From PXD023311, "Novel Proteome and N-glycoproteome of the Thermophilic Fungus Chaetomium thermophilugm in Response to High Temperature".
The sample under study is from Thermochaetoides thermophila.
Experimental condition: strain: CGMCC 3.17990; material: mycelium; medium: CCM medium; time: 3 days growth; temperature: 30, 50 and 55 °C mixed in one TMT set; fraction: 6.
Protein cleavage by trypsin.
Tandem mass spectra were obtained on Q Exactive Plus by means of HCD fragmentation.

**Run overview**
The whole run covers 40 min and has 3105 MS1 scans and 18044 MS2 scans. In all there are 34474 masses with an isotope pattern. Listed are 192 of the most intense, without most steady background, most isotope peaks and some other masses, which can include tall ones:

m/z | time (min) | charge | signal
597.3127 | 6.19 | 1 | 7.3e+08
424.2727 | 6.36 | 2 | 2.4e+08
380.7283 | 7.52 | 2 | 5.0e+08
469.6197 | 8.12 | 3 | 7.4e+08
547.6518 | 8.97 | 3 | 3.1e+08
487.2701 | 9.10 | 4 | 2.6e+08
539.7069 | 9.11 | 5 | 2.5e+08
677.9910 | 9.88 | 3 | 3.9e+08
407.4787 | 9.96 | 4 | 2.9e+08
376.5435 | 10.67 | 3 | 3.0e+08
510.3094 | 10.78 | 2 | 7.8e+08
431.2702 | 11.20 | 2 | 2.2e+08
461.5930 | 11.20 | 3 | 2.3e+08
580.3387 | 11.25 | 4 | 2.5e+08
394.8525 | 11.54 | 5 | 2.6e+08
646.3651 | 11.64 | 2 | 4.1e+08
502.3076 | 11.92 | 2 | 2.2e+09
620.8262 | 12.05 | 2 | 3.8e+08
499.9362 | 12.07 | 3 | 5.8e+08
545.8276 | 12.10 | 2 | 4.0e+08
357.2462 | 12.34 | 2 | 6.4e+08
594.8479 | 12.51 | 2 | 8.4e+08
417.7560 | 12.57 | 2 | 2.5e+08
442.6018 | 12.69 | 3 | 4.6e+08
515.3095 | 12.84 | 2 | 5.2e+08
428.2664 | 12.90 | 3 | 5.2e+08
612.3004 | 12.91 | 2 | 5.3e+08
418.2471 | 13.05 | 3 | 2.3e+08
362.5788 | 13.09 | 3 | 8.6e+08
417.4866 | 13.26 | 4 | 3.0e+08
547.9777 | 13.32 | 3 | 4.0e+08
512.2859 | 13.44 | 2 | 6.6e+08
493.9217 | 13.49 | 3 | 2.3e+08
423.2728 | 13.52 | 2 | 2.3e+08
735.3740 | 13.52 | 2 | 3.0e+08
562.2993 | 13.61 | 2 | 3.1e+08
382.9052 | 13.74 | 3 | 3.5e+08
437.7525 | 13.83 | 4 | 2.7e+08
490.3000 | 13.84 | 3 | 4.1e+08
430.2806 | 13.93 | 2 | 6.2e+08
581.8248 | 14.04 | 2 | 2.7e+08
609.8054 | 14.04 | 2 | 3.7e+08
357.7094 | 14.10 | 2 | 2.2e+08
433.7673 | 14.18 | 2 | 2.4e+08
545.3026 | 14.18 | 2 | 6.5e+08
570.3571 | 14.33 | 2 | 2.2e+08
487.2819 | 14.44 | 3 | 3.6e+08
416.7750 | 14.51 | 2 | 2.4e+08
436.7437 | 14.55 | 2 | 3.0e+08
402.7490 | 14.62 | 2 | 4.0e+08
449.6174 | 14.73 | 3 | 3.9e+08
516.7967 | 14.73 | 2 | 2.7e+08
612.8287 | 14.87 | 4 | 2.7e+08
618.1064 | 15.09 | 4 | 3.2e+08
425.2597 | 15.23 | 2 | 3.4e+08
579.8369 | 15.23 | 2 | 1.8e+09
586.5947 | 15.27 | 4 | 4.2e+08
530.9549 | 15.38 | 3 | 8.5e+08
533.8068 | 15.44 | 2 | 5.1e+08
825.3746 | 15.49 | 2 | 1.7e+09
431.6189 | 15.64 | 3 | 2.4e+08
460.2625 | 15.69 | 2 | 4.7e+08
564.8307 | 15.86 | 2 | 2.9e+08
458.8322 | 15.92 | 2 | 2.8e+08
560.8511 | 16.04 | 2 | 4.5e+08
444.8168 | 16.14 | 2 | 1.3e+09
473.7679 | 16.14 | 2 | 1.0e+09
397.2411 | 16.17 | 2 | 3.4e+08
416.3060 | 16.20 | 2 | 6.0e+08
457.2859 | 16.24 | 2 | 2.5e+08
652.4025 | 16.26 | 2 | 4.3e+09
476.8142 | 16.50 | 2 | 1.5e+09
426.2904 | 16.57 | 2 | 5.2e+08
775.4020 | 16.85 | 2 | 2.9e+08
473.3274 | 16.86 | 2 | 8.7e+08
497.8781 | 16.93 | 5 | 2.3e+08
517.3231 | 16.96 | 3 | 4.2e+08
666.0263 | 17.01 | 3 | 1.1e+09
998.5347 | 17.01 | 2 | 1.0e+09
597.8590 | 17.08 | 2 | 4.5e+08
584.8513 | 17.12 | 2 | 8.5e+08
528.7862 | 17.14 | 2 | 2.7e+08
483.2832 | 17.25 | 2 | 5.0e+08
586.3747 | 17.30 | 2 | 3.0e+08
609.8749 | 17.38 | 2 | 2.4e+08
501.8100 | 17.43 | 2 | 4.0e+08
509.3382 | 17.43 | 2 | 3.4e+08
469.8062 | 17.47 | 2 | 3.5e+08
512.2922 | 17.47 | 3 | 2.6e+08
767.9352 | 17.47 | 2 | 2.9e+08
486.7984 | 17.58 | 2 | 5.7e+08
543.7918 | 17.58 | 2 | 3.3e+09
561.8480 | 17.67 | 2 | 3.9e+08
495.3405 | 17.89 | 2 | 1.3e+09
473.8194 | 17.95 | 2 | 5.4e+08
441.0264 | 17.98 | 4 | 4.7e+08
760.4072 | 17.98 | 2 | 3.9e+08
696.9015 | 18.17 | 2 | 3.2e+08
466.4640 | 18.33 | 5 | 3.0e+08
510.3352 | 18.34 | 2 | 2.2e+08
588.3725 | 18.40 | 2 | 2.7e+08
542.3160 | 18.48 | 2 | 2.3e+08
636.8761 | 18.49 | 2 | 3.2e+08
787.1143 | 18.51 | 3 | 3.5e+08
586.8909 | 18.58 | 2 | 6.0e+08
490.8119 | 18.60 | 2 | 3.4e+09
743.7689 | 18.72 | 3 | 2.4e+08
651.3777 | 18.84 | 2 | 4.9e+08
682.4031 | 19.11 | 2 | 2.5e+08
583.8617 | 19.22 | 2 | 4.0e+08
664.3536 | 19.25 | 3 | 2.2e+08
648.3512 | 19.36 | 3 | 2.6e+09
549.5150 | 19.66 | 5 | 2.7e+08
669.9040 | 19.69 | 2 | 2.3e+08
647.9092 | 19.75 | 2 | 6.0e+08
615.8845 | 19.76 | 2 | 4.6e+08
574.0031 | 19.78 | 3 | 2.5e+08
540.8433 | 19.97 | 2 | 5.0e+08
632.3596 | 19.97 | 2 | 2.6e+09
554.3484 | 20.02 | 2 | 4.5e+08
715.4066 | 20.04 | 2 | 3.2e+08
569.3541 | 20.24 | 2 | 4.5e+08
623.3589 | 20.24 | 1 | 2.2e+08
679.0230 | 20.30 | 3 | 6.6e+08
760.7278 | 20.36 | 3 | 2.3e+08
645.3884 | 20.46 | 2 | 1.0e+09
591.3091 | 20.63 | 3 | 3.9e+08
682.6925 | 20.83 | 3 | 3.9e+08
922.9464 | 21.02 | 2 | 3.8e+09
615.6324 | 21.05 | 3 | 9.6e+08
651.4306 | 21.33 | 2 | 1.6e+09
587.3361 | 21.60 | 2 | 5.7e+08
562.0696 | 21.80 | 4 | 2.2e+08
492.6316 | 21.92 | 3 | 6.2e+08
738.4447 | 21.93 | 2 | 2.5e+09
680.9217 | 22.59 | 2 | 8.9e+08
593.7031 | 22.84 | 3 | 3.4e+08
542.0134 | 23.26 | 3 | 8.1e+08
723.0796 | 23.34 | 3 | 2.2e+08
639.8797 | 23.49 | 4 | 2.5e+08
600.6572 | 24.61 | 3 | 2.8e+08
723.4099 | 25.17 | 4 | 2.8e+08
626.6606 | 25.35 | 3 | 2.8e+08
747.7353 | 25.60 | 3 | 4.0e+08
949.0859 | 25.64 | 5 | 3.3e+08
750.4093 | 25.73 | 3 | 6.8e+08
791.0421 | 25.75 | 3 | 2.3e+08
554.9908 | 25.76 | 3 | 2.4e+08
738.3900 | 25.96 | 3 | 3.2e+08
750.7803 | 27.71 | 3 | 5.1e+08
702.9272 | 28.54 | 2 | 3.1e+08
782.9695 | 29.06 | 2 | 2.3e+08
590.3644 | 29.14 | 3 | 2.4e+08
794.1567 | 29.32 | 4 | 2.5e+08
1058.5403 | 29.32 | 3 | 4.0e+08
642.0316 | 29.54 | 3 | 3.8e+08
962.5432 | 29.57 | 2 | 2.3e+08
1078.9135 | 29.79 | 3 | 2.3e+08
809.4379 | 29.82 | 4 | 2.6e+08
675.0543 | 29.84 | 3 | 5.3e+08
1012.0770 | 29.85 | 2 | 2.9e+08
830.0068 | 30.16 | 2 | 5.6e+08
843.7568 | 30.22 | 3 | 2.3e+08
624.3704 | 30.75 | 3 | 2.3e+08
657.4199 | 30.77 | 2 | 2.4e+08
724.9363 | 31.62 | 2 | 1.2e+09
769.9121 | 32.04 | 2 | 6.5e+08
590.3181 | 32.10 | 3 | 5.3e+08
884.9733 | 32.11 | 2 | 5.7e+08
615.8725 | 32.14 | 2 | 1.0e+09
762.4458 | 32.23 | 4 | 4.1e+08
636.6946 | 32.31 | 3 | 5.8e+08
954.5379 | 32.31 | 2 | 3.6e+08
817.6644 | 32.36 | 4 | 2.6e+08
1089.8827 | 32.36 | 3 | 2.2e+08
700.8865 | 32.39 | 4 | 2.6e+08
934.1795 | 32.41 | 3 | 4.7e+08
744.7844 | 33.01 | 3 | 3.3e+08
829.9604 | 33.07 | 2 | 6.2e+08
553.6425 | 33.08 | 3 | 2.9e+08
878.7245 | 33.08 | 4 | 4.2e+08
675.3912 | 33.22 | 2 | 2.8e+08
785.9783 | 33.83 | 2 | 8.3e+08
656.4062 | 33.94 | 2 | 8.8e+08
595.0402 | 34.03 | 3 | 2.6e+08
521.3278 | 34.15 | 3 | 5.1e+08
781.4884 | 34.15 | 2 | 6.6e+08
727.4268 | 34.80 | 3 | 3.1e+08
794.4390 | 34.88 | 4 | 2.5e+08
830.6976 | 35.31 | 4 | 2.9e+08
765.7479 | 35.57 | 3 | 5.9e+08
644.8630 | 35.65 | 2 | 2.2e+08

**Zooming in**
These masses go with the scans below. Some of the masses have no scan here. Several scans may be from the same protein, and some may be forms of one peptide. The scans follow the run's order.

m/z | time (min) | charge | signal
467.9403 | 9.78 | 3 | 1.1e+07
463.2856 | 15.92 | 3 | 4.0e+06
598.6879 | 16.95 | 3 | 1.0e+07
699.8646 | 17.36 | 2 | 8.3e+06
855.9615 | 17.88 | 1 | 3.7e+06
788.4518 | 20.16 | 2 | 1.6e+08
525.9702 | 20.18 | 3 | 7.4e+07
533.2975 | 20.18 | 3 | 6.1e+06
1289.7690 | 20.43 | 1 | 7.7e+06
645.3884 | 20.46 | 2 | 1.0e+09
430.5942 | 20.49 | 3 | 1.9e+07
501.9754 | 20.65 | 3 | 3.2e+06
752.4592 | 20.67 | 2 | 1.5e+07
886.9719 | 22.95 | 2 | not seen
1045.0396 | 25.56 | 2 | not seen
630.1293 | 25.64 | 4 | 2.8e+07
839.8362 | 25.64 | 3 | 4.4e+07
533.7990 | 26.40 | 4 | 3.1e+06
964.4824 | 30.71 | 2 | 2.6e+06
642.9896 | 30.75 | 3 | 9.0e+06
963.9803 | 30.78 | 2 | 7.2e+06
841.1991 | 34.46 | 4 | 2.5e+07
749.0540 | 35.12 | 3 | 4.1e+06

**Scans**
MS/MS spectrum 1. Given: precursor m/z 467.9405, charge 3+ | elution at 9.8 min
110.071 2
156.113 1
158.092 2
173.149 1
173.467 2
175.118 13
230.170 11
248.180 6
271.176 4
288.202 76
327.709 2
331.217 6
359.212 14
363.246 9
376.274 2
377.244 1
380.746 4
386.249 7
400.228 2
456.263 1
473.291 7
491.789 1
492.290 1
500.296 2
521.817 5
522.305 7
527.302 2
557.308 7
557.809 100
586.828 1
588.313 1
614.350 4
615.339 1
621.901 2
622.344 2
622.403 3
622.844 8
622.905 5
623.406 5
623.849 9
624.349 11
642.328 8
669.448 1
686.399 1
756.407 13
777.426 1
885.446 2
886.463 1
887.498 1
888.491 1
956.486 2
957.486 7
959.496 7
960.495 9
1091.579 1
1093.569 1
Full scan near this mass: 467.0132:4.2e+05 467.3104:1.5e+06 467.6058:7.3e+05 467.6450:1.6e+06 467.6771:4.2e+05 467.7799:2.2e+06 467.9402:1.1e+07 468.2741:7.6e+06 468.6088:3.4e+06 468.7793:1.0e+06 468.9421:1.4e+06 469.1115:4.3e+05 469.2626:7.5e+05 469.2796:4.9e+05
Ion assignments:
175.12  y(1)
288.20  y(2)
380.75  y(4)++
522.31  y(7)++
359.21  b(1)
456.26  b(2)
527.30  b(3)
642.33  b(4)
500.30  b(5)++
557.81  b(6)++
614.35  b(7)++
158.09  y(1)-NH3
271.18  y(2)-NH3
331.22  a(1)
473.29  int DK(tmt)
588.31  int DK(tmt)D
756.41  int PADK(tmt)D
230.17  cleaved tag
Peptide candidates:
- (tmt)-EPADK(tmt)DIR | 0.99

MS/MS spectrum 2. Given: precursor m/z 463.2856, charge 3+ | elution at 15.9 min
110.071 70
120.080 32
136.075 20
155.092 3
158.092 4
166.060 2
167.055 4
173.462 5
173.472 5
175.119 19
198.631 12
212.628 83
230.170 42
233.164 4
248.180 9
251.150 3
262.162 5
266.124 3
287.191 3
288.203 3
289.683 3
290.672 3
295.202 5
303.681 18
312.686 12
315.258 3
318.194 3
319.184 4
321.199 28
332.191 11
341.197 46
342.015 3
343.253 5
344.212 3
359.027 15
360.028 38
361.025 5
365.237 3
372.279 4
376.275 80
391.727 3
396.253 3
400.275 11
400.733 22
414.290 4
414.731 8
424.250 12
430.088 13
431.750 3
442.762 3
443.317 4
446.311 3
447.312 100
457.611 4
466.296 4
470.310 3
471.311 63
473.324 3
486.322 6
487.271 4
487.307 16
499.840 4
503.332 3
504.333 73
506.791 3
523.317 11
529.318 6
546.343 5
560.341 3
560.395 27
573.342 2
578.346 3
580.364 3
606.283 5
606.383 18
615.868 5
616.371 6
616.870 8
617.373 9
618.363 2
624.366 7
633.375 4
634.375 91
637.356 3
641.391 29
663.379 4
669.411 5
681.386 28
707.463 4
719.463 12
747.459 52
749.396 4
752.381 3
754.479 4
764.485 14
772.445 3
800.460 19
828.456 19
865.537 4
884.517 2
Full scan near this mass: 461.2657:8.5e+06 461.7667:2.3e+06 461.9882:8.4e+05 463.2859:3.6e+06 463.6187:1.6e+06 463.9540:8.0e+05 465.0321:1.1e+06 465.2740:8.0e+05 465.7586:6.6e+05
Ion assignments:
376.28  y(1)
504.33  y(2)
641.39  y(3)
321.20  y(3)++
754.48  y(4)
287.19  b(1)
400.28  b(2)
471.31  b(3)
634.38  b(4)
747.46  b(5)
884.52  b(6)
442.76  b(6)++
506.79  b(7)++
486.32  y(2)-H2O
487.31  y(2)-NH3
624.37  y(3)-NH3
312.69  y(3)-NH3++
372.28  a(2)
443.32  a(3)
606.38  a(4)
719.46  a(5)
457.61  precursor-NH3+++
251.15  int LH
266.12  int HQ
110.07  immonium H
136.08  immonium Y
230.17  cleaved tag
Peptide candidates:
- (tmt)-GLAYLHQK(tmt) | 0.99

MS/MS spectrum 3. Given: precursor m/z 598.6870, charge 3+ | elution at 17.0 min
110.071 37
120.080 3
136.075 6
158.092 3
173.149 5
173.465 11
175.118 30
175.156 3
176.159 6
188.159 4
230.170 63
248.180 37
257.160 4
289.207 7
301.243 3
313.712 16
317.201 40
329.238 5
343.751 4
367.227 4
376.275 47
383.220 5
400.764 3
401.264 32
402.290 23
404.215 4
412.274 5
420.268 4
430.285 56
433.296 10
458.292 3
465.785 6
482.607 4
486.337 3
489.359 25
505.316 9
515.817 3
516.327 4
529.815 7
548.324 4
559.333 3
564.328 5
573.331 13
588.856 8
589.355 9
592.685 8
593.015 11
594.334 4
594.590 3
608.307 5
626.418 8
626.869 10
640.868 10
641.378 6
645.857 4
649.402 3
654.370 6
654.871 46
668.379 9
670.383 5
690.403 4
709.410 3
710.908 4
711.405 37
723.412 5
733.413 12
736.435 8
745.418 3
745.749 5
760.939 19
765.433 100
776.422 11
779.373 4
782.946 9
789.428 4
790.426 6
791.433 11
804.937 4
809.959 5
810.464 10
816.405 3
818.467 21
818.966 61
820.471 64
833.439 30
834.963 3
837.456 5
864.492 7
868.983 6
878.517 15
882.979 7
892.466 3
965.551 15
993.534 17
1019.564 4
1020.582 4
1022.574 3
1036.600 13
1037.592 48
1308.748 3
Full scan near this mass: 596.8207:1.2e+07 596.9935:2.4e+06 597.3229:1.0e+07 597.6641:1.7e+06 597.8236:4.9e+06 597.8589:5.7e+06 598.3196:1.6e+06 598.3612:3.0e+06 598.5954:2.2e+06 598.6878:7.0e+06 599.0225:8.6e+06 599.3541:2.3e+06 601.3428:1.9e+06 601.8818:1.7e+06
Ion assignments:
175.12  y(1)
486.34  y(4)
649.40  y(5)
736.44  y(6)
864.49  y(7)
993.53  y(8)
733.41  y(10)++
329.24  b(1)
343.75  b(2)++
401.26  b(3)++
465.79  b(4)++
529.82  b(5)++
573.33  b(6)++
711.41  b(8)++
760.94  b(9)++
158.09  y(1)-NH3
257.16  y(2)-NH3
564.33  b(6)-H2O++
645.86  b(7)-H2O++
301.24  a(1)
592.69  precursor-H2O+++
593.02  precursor-NH3+++
136.08  immonium Y
230.17  cleaved tag
Peptide candidates:
- (tmt)-VK(tmt)DEQSYIVVR | 0.99

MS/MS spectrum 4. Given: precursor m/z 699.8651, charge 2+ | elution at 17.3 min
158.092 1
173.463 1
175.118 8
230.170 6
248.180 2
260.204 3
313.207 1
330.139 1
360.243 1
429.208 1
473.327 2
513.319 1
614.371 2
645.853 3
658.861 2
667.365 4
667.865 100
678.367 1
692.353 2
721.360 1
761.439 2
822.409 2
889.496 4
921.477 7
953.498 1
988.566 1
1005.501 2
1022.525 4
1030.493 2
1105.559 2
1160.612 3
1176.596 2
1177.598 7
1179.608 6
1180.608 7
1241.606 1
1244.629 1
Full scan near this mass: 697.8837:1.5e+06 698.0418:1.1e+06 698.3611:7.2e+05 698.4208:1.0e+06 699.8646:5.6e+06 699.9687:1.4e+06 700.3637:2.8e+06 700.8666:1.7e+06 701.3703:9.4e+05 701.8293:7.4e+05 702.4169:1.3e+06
Ion assignments:
175.12  y(1)
721.36  y(6)
822.41  y(7)
921.48  y(8)
1022.53  y(9)
678.37  b(4)
953.50  b(6)
158.09  y(1)-NH3
330.14  y(3)-NH3
429.21  y(4)-NH3
1005.50  y(9)-NH3
513.32  b(3)-CH4SO
614.37  b(4)-CH4SO
761.44  b(5)-CH4SO
889.50  b(6)-CH4SO
988.57  b(7)-CH4SO
1160.61  b(9)-CH4SO
667.87  precursor-CH4SO++
230.17  cleaved tag
Peptide candidates:
- (tmt)-M(ox)TVTFQVGDR | 0.99

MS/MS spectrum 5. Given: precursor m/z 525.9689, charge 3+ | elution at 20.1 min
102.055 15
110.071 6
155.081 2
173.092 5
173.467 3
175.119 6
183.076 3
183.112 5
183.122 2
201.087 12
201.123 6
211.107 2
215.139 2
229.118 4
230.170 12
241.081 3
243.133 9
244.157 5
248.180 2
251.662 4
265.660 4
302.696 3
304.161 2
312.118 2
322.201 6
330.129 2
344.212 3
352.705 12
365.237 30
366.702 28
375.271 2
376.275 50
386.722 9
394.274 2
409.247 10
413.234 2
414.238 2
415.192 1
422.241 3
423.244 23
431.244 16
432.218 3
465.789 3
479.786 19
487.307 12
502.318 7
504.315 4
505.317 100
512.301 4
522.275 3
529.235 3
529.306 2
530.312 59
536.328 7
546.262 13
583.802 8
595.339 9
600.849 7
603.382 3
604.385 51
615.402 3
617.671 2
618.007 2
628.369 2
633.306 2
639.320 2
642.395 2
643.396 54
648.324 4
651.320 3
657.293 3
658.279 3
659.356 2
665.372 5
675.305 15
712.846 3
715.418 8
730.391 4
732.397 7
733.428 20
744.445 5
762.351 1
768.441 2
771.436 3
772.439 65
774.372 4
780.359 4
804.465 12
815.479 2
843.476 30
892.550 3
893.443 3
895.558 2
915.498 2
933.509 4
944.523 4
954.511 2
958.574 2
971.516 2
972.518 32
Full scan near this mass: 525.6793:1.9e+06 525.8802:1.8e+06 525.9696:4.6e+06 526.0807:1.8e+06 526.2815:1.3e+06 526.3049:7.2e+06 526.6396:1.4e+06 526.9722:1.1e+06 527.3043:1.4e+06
Ion assignments:
376.28  y(1)
505.32  y(2)
604.39  y(3)
302.70  y(3)++
733.43  y(4)
804.47  y(5)
933.51  y(6)
344.21  b(1)
431.24  b(2)
530.31  b(3)
643.40  b(4)
772.44  b(5)
843.48  b(6)
972.52  b(7)
487.31  y(2)-H2O
244.16  y(2)-H2O++
715.42  y(4)-H2O
915.50  y(6)-H2O
413.23  b(2)-H2O
512.30  b(3)-H2O
954.51  b(7)-H2O
502.32  a(3)
615.40  a(4)
744.45  a(5)
815.48  a(6)
944.52  a(7)
173.09  int EA-CO
183.08  int EA-H2O
201.09  int EA
201.12  int EV-CO
211.11  int EV-H2O
215.14  int LE-CO
229.12  int EV
243.13  int LE
312.12  int EAE-H2O
330.13  int EAE
102.06  immonium E
230.17  cleaved tag
Peptide candidates:
- (tmt)-NSVLEAEVEK(tmt) | 0.99

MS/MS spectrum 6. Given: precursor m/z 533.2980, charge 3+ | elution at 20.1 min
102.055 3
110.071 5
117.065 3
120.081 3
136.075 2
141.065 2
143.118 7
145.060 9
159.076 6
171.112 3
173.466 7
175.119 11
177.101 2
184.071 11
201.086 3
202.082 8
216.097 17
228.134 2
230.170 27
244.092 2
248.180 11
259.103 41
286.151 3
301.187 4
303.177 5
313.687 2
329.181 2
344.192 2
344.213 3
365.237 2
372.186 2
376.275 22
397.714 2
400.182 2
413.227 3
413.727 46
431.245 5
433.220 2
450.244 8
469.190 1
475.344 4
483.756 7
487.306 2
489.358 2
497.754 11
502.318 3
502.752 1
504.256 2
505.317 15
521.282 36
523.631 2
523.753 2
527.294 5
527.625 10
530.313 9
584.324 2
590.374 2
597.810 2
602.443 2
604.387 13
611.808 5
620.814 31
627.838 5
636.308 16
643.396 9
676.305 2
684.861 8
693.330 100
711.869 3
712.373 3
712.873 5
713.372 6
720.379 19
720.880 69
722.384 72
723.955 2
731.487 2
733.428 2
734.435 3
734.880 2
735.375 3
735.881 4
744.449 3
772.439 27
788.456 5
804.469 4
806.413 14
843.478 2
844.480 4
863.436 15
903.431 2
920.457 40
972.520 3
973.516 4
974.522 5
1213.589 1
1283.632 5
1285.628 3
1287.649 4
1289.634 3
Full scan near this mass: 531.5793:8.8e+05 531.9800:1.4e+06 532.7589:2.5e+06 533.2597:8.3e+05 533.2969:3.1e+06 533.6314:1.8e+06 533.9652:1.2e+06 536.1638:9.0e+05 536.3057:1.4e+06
Against scan 5, the neutral mass is about 21.99 Da heavier. Recurring here: that scan's b(2), b(3), b(4), b(5), b(6), y(1), y(2) and y(3).
Ion assignments:
376.28  y(1)
505.32  y(2)
604.39  y(3)
413.73  y(5)++
584.32  y(8)++
627.84  y(9)++
344.21  b(1)
431.25  b(2)
530.31  b(3)
643.40  b(4)
772.44  b(5)
843.48  b(6)
487.31  y(2)-H2O
502.32  a(3)
744.45  a(5)
527.29  precursor-H2O+++
527.63  precursor-NH3+++
102.06  immonium E
230.17  cleaved tag
Peptide candidates:
- (tmt)-NSVLEAEVEK(tmt) plus a sodium ion in place of a proton (+21.982 Da), site not determined | 0.90

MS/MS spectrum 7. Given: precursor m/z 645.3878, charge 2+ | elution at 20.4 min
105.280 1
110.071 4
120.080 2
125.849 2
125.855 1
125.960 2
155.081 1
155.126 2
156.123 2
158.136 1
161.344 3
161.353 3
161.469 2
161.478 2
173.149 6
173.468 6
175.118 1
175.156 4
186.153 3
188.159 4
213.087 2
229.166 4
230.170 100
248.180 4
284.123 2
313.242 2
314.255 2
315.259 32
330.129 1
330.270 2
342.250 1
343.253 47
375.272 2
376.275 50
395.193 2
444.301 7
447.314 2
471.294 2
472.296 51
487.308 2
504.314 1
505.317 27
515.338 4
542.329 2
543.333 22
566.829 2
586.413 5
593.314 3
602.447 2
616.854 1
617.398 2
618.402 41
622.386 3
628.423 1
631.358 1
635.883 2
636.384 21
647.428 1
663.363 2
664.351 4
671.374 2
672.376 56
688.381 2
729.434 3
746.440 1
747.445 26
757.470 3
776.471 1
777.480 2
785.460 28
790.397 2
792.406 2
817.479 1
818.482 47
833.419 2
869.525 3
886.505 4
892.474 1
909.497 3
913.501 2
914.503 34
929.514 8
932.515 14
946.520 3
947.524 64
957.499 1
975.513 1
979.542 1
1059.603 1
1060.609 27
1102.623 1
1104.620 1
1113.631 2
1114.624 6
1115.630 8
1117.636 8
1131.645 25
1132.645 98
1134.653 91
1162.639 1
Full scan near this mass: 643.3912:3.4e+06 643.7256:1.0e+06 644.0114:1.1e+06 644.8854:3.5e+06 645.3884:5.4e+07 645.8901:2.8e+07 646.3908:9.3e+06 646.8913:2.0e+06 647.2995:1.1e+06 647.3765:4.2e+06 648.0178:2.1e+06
Ion assignments:
376.28  y(1)
505.32  y(2)
618.40  y(3)
747.45  y(4)
818.48  y(5)
947.52  y(6)
343.25  b(1)
472.30  b(2)
543.33  b(3)
672.38  b(4)
785.46  b(5)
914.50  b(6)
487.31  y(2)-H2O
729.43  y(4)-H2O
929.51  y(6)-H2O
315.26  a(1)
444.30  a(2)
515.34  a(3)
757.47  a(5)
886.51  a(6)
636.38  precursor-H2O++
330.13  int EAE
230.17  cleaved tag
Peptide candidates:
- (tmt)-IEAELEK(tmt) | 0.85
- (tmt)-LEAELEK(tmt) | 0.10
Leucine and isoleucine cannot be told apart here.

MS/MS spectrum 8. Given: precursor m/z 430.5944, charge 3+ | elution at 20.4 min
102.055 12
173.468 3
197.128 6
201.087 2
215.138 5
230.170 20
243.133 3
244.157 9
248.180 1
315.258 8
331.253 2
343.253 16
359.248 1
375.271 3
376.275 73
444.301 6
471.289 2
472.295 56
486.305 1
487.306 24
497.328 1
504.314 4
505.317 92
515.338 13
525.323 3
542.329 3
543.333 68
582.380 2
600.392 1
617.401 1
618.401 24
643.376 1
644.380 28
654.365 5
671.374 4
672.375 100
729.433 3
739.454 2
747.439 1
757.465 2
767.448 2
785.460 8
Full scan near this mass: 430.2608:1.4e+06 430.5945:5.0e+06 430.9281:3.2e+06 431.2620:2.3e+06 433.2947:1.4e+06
The same neutral mass as scan 7, in a different charge state and at about the same time. Recurring here: scan 7's b(2), b(3), b(4), b(5), y(1), y(2), y(3) and y(4).
Ion assignments:
376.28  y(1)
505.32  y(2)
618.40  y(3)
747.44  y(4)
343.25  b(1)
472.30  b(2)
543.33  b(3)
672.38  b(4)
785.46  b(5)
359.25  y(1)-NH3
487.31  y(2)-H2O
244.16  y(2)-H2O++
600.39  y(3)-H2O
729.43  y(4)-H2O
525.32  b(3)-H2O
654.37  b(4)-H2O
767.45  b(5)-H2O
315.26  a(1)
444.30  a(2)
515.34  a(3)
644.38  a(4)
757.47  a(5)
201.09  int EA
215.14  int EL-CO
243.13  int EL
102.06  immonium E
230.17  cleaved tag
Peptide candidates:
- (tmt)-IEAELEK(tmt) | 0.85
- (tmt)-LEAELEK(tmt) | 0.10
Leucine and isoleucine cannot be told apart here.

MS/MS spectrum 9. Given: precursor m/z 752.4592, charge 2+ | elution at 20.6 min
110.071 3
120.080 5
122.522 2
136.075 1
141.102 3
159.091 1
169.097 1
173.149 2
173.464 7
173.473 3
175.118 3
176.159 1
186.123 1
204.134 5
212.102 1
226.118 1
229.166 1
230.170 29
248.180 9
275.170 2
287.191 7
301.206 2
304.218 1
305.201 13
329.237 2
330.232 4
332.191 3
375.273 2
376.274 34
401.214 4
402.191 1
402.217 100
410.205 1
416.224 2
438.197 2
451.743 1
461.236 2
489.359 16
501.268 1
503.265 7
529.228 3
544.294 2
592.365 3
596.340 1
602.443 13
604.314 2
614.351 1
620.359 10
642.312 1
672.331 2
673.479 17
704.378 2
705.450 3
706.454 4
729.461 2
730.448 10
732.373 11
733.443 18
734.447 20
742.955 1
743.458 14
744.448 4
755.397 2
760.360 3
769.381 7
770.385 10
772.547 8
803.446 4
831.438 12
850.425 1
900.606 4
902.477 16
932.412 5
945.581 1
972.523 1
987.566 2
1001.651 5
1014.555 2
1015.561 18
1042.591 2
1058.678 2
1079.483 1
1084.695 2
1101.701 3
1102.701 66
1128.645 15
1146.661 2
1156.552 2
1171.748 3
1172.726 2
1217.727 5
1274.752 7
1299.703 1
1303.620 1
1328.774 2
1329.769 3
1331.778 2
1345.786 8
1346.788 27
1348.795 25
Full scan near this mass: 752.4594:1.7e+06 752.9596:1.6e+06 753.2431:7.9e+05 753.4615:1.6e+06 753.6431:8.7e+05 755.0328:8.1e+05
Ion assignments:
376.27  y(1)
489.36  y(2)
602.44  y(3)
673.48  y(4)
772.55  y(5)
900.61  y(6)
1001.65  y(7)
1102.70  y(8)
1217.73  y(9)
287.19  b(1)
402.22  b(2)
503.27  b(3)
604.31  b(4)
732.37  b(5)
831.44  b(6)
902.48  b(7)
1015.56  b(8)
1128.65  b(9)
1084.70  y(8)-H2O
704.38  a(5)
803.45  a(6)
987.57  a(8)
743.46  precursor-H2O++
230.17  cleaved tag
Peptide candidates:
- (tmt)-GN(deam)TTQVALIK(tmt) | 0.99

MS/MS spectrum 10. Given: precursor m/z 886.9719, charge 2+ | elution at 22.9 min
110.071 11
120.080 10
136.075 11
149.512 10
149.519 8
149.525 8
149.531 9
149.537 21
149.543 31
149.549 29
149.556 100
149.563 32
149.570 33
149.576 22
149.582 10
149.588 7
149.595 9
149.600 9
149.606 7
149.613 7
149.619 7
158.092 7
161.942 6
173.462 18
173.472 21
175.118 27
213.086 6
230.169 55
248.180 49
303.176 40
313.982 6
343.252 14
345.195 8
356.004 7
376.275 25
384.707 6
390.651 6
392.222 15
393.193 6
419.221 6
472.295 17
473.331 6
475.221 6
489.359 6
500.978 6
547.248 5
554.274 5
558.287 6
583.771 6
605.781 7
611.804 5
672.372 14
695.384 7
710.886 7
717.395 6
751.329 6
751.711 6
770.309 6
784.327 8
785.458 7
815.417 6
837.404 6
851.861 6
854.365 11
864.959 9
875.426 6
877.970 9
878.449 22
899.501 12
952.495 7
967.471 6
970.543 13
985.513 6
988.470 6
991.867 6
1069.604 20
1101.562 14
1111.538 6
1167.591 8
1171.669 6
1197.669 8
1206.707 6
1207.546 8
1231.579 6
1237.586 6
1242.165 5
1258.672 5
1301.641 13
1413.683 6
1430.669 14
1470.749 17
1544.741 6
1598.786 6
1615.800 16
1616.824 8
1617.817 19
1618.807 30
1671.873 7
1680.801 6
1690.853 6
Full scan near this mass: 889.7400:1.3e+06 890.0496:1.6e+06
Ion assignments:
175.12  y(1)
303.18  y(3)
475.22  y(5)
988.47  y(10)
1101.56  y(11)
1301.64  y(13)
1430.67  y(14)
343.25  b(1)
472.30  b(2)
672.37  b(4)
785.46  b(5)
899.50  b(6)
970.54  b(7)
1069.60  b(8)
1197.67  b(9)
1470.75  b(12)
158.09  y(1)-NH3
393.19  y(8)-H2O++
877.97  precursor-H2O++
878.45  precursor-NH3++
230.17  cleaved tag
Peptide candidates:
- (tmt)-LEAELNAVQTGDGAR | 0.99

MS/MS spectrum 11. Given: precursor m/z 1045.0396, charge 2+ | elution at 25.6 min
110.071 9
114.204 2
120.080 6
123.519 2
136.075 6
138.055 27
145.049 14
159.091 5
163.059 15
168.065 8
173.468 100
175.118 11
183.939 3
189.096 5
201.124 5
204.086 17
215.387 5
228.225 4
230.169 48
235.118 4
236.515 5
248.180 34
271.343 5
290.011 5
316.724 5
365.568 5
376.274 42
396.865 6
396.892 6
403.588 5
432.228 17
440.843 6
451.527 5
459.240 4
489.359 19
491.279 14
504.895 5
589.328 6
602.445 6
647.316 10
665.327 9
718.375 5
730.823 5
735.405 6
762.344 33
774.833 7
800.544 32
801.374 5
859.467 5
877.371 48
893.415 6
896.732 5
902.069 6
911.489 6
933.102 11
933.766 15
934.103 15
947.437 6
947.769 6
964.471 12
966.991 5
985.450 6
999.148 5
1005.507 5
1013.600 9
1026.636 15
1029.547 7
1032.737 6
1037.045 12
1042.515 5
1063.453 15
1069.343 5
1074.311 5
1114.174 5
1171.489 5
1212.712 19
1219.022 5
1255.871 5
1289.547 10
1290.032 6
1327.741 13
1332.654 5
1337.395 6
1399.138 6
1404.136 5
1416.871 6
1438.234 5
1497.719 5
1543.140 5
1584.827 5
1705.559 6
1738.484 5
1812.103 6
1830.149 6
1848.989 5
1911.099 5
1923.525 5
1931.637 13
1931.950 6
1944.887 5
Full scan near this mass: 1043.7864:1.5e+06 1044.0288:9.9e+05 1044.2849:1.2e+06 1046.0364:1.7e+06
Ion assignments:
376.27  y(1)
489.36  y(2)
602.45  y(3)
800.54  y(5)
1026.64  y(7)
1212.71  y(8)
1327.74  y(9)
432.23  b(2)
647.32  b(4)
762.34  b(5)
877.37  b(6)
1063.45  b(7)
1289.55  b(9)
159.09  immonium W
230.17  cleaved tag
Peptide candidates:
- (tmt)-SDSQN(deam)DWPEPTIIK(tmt) | 0.98

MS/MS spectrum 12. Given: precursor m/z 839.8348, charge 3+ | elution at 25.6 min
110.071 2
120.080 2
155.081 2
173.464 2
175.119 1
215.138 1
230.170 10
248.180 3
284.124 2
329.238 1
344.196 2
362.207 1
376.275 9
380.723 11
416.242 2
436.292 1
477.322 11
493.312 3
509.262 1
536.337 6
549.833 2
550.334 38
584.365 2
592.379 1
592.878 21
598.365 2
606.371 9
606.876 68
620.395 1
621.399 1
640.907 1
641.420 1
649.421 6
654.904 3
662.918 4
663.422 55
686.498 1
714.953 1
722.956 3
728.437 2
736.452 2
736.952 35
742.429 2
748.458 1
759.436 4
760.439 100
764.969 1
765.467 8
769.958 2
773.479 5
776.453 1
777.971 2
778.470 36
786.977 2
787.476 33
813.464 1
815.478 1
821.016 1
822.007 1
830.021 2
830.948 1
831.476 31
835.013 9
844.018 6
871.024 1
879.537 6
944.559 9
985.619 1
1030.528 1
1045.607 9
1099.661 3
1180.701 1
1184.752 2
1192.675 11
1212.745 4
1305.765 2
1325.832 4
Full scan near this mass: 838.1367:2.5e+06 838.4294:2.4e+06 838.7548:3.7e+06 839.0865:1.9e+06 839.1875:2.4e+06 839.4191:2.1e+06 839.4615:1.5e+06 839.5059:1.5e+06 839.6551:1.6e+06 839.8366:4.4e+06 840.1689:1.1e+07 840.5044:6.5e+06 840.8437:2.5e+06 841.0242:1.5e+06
Ion assignments:
376.28  y(1)
477.32  y(2)
606.37  y(3)
760.44  y(5)
380.72  y(5)++
831.48  y(6)
416.24  y(6)++
944.56  y(7)
1045.61  y(8)
1192.68  y(9)
1305.77  y(10)
329.24  b(1)
686.50  b(2)
436.29  b(4)++
985.62  b(5)
493.31  b(5)++
1099.66  b(6)
550.33  b(6)++
1212.75  b(7)
606.88  b(7)++
1325.83  b(8)
663.42  b(8)++
736.95  b(9)++
787.48  b(10)++
844.02  b(11)++
879.54  b(12)++
742.43  y(5)-H2O
813.46  y(6)-H2O
598.37  b(7)-NH3++
654.90  b(8)-NH3++
728.44  b(9)-NH3++
778.47  b(10)-H2O++
835.01  b(11)-H2O++
871.02  b(12)-NH3++
1184.75  a(7)
155.08  int PG
215.14  int TL
284.12  int PGE
344.20  int IFT-H2O
362.21  int IFT
120.08  immonium F
230.17  cleaved tag
Peptide candidates:
- (tmt)-VK(tmt)GQNNLIFTLAPGETK(tmt) | 0.99

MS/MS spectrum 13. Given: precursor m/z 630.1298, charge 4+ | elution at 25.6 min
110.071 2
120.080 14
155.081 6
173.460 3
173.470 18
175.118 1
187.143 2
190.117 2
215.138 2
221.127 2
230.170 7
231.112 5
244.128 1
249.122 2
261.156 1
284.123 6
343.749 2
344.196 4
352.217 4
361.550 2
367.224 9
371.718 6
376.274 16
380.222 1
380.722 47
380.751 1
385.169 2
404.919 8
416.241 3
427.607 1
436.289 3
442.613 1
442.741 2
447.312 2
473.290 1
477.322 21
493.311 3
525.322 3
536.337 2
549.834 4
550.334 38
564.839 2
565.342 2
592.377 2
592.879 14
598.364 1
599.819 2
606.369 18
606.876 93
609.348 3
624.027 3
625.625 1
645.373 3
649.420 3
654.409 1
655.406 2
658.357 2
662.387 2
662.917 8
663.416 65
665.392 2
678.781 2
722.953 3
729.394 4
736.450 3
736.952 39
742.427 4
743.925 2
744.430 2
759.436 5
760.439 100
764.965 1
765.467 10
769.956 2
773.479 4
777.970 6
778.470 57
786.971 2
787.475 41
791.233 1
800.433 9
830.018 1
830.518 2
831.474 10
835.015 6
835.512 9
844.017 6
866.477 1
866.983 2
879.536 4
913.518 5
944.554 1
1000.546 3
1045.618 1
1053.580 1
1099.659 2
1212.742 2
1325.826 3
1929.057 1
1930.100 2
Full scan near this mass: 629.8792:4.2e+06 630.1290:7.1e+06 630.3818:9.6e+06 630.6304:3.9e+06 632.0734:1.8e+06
Same neutral mass as scan 12, in a different charge state and at about the same time. The peaks in common include scan 12's y(1), y(2), y(3), y(5), y(5)++, y(6), y(6)++ and y(7).
Ion assignments:
376.27  y(1)
477.32  y(2)
606.37  y(3)
760.44  y(5)
380.72  y(5)++
831.47  y(6)
416.24  y(6)++
944.55  y(7)
343.75  b(2)++
436.29  b(4)++
493.31  b(5)++
1099.66  b(6)
550.33  b(6)++
1212.74  b(7)
606.88  b(7)++
1325.83  b(8)
663.42  b(8)++
736.95  b(9)++
787.48  b(10)++
844.02  b(11)++
879.54  b(12)++
645.37  y(4)-H2O
742.43  y(5)-H2O
371.72  y(5)-H2O++
598.36  b(7)-NH3++
654.41  b(8)-H2O++
778.47  b(10)-H2O++
835.02  b(11)-H2O++
625.63  precursor-H2O++++
155.08  int PG
187.14  int TL-CO
215.14  int TL
221.13  int FT-CO
231.11  int FT-H2O
249.12  int FT
284.12  int PGE
385.17  int PGET
120.08  immonium F
230.17  cleaved tag
835.51  b(11)-H2O++ iso1
Peptide candidates:
- (tmt)-VK(tmt)GQNNLIFTLAPGETK(tmt) | 0.99

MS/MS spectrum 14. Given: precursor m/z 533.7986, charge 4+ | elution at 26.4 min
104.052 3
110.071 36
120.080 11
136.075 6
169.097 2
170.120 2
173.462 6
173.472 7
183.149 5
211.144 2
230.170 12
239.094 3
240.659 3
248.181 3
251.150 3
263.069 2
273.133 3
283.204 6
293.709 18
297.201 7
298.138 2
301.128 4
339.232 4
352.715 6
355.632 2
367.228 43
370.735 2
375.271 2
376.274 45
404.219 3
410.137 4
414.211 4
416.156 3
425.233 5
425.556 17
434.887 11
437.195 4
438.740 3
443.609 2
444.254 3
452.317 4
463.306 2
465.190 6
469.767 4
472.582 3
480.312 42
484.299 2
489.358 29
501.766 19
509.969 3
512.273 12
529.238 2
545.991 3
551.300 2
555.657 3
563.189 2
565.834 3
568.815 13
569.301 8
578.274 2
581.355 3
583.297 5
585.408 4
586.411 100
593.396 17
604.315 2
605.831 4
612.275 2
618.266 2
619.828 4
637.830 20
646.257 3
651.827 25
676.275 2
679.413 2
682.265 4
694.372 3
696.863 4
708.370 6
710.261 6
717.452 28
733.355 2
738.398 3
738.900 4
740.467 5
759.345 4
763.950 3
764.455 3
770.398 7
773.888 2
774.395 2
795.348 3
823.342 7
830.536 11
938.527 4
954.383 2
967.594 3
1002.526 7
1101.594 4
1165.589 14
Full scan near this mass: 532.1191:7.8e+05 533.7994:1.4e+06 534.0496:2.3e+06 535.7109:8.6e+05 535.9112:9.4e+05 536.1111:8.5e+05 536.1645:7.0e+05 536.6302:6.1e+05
Ion assignments:
376.27  y(1)
489.36  y(2)
586.41  y(3)
293.71  y(3)++
717.45  y(4)
830.54  y(5)
967.59  y(6)
484.30  y(6)++
565.83  y(7)++
696.86  y(9)++
770.40  y(10)++
367.23  b(1)
480.31  b(2)
240.66  b(2)++
593.40  b(3)
297.20  b(3)++
740.47  b(4)
370.74  b(4)++
444.25  b(5)++
1002.53  b(6)
501.77  b(6)++
1165.59  b(7)
583.30  b(7)++
651.83  b(8)++
434.89  b(8)+++
708.37  b(9)++
472.58  b(9)+++
773.89  b(10)++
738.40  y(10)-CH4SO++
938.53  b(6)-CH4SO
1101.59  b(7)-CH4SO
339.23  a(1)
452.32  a(2)
183.15  int PL-CO
211.14  int PL
251.15  int HL
263.07  int M(ox)D
273.13  int YH-CO
301.13  int YH
410.14  int FM(ox)D
414.21  int YHL
416.16  int DYH
529.24  int DYHL
563.19  int M(ox)DYH
104.05  immonium M
110.07  immonium H
120.08  immonium F
136.08  immonium Y
230.17  cleaved tag
738.90  y(10)-CH4SO++ iso1
774.40  b(10)++ iso1
Peptide candidates:
- (tmt)-HILFM(ox)DYHLMPLK(tmt) | 0.99

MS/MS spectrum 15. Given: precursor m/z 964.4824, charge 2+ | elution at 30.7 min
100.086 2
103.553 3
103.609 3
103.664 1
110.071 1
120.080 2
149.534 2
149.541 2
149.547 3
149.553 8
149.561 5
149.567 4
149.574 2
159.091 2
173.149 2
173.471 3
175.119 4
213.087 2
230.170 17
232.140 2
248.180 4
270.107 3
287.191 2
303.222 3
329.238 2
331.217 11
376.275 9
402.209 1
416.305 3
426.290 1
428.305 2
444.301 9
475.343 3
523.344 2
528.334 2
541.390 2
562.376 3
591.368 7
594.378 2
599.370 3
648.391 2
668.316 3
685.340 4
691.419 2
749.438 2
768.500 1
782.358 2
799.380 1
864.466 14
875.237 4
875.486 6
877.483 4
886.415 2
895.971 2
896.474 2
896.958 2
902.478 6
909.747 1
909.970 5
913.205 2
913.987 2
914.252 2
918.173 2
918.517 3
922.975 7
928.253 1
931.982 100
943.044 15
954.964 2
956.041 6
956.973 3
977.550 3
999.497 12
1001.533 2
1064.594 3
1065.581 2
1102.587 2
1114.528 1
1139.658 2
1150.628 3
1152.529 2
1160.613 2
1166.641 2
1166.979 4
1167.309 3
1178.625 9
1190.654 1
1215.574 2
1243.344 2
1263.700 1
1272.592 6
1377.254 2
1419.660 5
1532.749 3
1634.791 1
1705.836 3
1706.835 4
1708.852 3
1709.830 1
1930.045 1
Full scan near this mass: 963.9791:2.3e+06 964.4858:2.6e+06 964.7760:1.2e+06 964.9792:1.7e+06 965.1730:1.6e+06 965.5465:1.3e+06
Ion assignments:
175.12  y(1)
331.22  b(1)
444.30  b(2)
591.37  b(3)
648.39  b(4)
749.44  b(5)
864.47  b(6)
977.55  b(7)
1178.63  b(9)
402.21  y(4)-CH4SO
685.34  y(6)-CH4SO
799.38  y(7)-CH4SO
886.42  y(8)-CH4SO
999.50  y(9)-CH4SO
1114.53  y(10)-CH4SO
1215.57  y(11)-CH4SO
1272.59  y(12)-CH4SO
1419.66  y(13)-CH4SO
1532.75  y(14)-CH4SO
426.29  b(2)-H2O
1160.61  b(9)-H2O
303.22  a(1)
416.31  a(2)
1150.63  a(9)
931.98  precursor-CH4SO++
120.08  immonium F
159.09  immonium W
230.17  cleaved tag
Peptide candidates:
- (tmt)-TLFGTDLSNPWGSM(ox)R as its M+1 isotope | 0.95

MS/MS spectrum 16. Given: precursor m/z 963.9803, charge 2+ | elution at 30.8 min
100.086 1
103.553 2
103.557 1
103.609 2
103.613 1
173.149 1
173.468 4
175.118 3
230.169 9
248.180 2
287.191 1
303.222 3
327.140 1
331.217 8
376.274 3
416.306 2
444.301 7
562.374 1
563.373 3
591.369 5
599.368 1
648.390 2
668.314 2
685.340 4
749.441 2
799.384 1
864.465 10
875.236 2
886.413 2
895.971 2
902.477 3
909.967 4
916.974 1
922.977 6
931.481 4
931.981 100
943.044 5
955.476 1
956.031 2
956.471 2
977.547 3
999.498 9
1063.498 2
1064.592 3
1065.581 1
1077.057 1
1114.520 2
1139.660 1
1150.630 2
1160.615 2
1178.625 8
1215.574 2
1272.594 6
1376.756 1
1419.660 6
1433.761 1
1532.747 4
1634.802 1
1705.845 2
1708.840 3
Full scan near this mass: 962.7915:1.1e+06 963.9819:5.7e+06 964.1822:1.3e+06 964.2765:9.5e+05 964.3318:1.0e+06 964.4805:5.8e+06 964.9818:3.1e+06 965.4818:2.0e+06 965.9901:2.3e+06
Ion assignments:
175.12  y(1)
1063.50  y(9)
331.22  b(1)
444.30  b(2)
591.37  b(3)
648.39  b(4)
749.44  b(5)
864.47  b(6)
977.55  b(7)
1178.63  b(9)
685.34  y(6)-CH4SO
799.38  y(7)-CH4SO
886.41  y(8)-CH4SO
999.50  y(9)-CH4SO
1114.52  y(10)-CH4SO
1215.57  y(11)-CH4SO
1272.59  y(12)-CH4SO
1419.66  y(13)-CH4SO
1532.75  y(14)-CH4SO
1160.62  b(9)-H2O
303.22  a(1)
416.31  a(2)
563.37  a(3)
1150.63  a(9)
931.98  precursor-CH4SO++
955.48  precursor-NH3++
230.17  cleaved tag
Peptide candidates:
- (tmt)-TLFGTDLSNPWGSM(ox)R | 0.99

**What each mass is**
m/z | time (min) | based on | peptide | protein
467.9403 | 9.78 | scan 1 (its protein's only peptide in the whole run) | (tmt)-EPADK(tmt)DIR | Putative tRNA (cytidine(32)/guanosine(34)-2'-O)-methyltransferase (G0SA41) (rests on one peptide)
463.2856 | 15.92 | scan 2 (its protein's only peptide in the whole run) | (tmt)-GLAYLHQK(tmt) | Gamma-glutamyltranspeptidase-like protein (G0RXX5) (rests on one peptide)
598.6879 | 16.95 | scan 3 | (tmt)-VK(tmt)DEQSYIVVR | GOLD domain-containing protein (G0SCQ4)
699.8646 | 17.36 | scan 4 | (tmt)-M(ox)TVTFQVGDR | GOLD domain-containing protein (G0SCQ4)
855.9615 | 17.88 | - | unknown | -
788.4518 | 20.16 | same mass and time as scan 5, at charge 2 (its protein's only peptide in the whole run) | (tmt)-NSVLEAEVEK(tmt) | Putative tropomyosin protein (G0S7E8) (rests on one peptide)
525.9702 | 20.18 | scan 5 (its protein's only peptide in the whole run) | (tmt)-NSVLEAEVEK(tmt) | Putative tropomyosin protein (G0S7E8) (rests on one peptide)
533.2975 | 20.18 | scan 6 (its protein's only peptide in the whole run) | (tmt)-NSVLEAEVEK(tmt) and a sodium ion in place of a proton (+21.982 Da), position not fixed by the fragments | Putative tropomyosin protein (G0S7E8) (rests on one peptide)
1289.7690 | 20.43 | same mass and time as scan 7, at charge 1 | (tmt)-IEAELEK(tmt) | Putative 14-3-3 protein (G0SBQ5)
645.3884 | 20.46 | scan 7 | (tmt)-IEAELEK(tmt) | Putative 14-3-3 protein (G0SBQ5)
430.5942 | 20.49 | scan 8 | (tmt)-IEAELEK(tmt) | Putative 14-3-3 protein (G0SBQ5)
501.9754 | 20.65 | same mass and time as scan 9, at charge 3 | (tmt)-GN(deam)TTQVALIK(tmt) | Putative 14-3-3 protein (G0SBQ5)
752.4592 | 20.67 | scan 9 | (tmt)-GN(deam)TTQVALIK(tmt) | Putative 14-3-3 protein (G0SBQ5)
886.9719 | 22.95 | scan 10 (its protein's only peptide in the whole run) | (tmt)-LEAELNAVQTGDGAR | F-box domain-containing protein (G0S8S7) (rests on one peptide)
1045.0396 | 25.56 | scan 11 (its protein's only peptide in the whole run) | (tmt)-SDSQN(deam)DWPEPTIIK(tmt) | Survival factor 1 (G0S4L4) (rests on one peptide)
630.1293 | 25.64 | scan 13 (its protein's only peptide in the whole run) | (tmt)-VK(tmt)GQNNLIFTLAPGETK(tmt) | Allergen Asp f 4 (G0SC22) (rests on one peptide)
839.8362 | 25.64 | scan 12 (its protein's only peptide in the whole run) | (tmt)-VK(tmt)GQNNLIFTLAPGETK(tmt) | Allergen Asp f 4 (G0SC22) (rests on one peptide)
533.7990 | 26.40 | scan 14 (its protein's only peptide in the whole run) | (tmt)-HILFM(ox)DYHLMPLK(tmt) | Uncharacterized protein (G0S9G5) (rests on one peptide)
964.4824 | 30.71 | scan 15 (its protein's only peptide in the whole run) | (tmt)-TLFGTDLSNPWGSM(ox)R as its M+1 isotope | Survival factor 1 (G0S4L4) (rests on one peptide)
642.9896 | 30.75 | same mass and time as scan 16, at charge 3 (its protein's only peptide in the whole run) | (tmt)-TLFGTDLSNPWGSM(ox)R | Survival factor 1 (G0S4L4) (rests on one peptide)
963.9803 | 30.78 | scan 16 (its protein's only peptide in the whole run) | (tmt)-TLFGTDLSNPWGSM(ox)R | Survival factor 1 (G0S4L4) (rests on one peptide)
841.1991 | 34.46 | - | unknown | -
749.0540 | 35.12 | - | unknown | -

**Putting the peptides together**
- Scans 3 and 4: 2 peptides of GOLD domain-containing protein (CTHT_0058050, G0SCQ4, Chaetomium thermophilum). These scans cover residues 42-51 and 144-154 of its 201 residues.
- Scans 7, 8 and 9: 2 peptides of Putative 14-3-3 protein (CTHT_0054410, G0SBQ5, Chaetomium thermophilum). These scans cover residues 52-61 and 67-73 of its 240 residues.
- Scans 11, 15 and 16: 2 peptides of Survival factor 1 (CTHT_0031420, G0S4L4, Chaetomium thermophilum). These scans cover residues 167-181 and 280-293 of its 381 residues.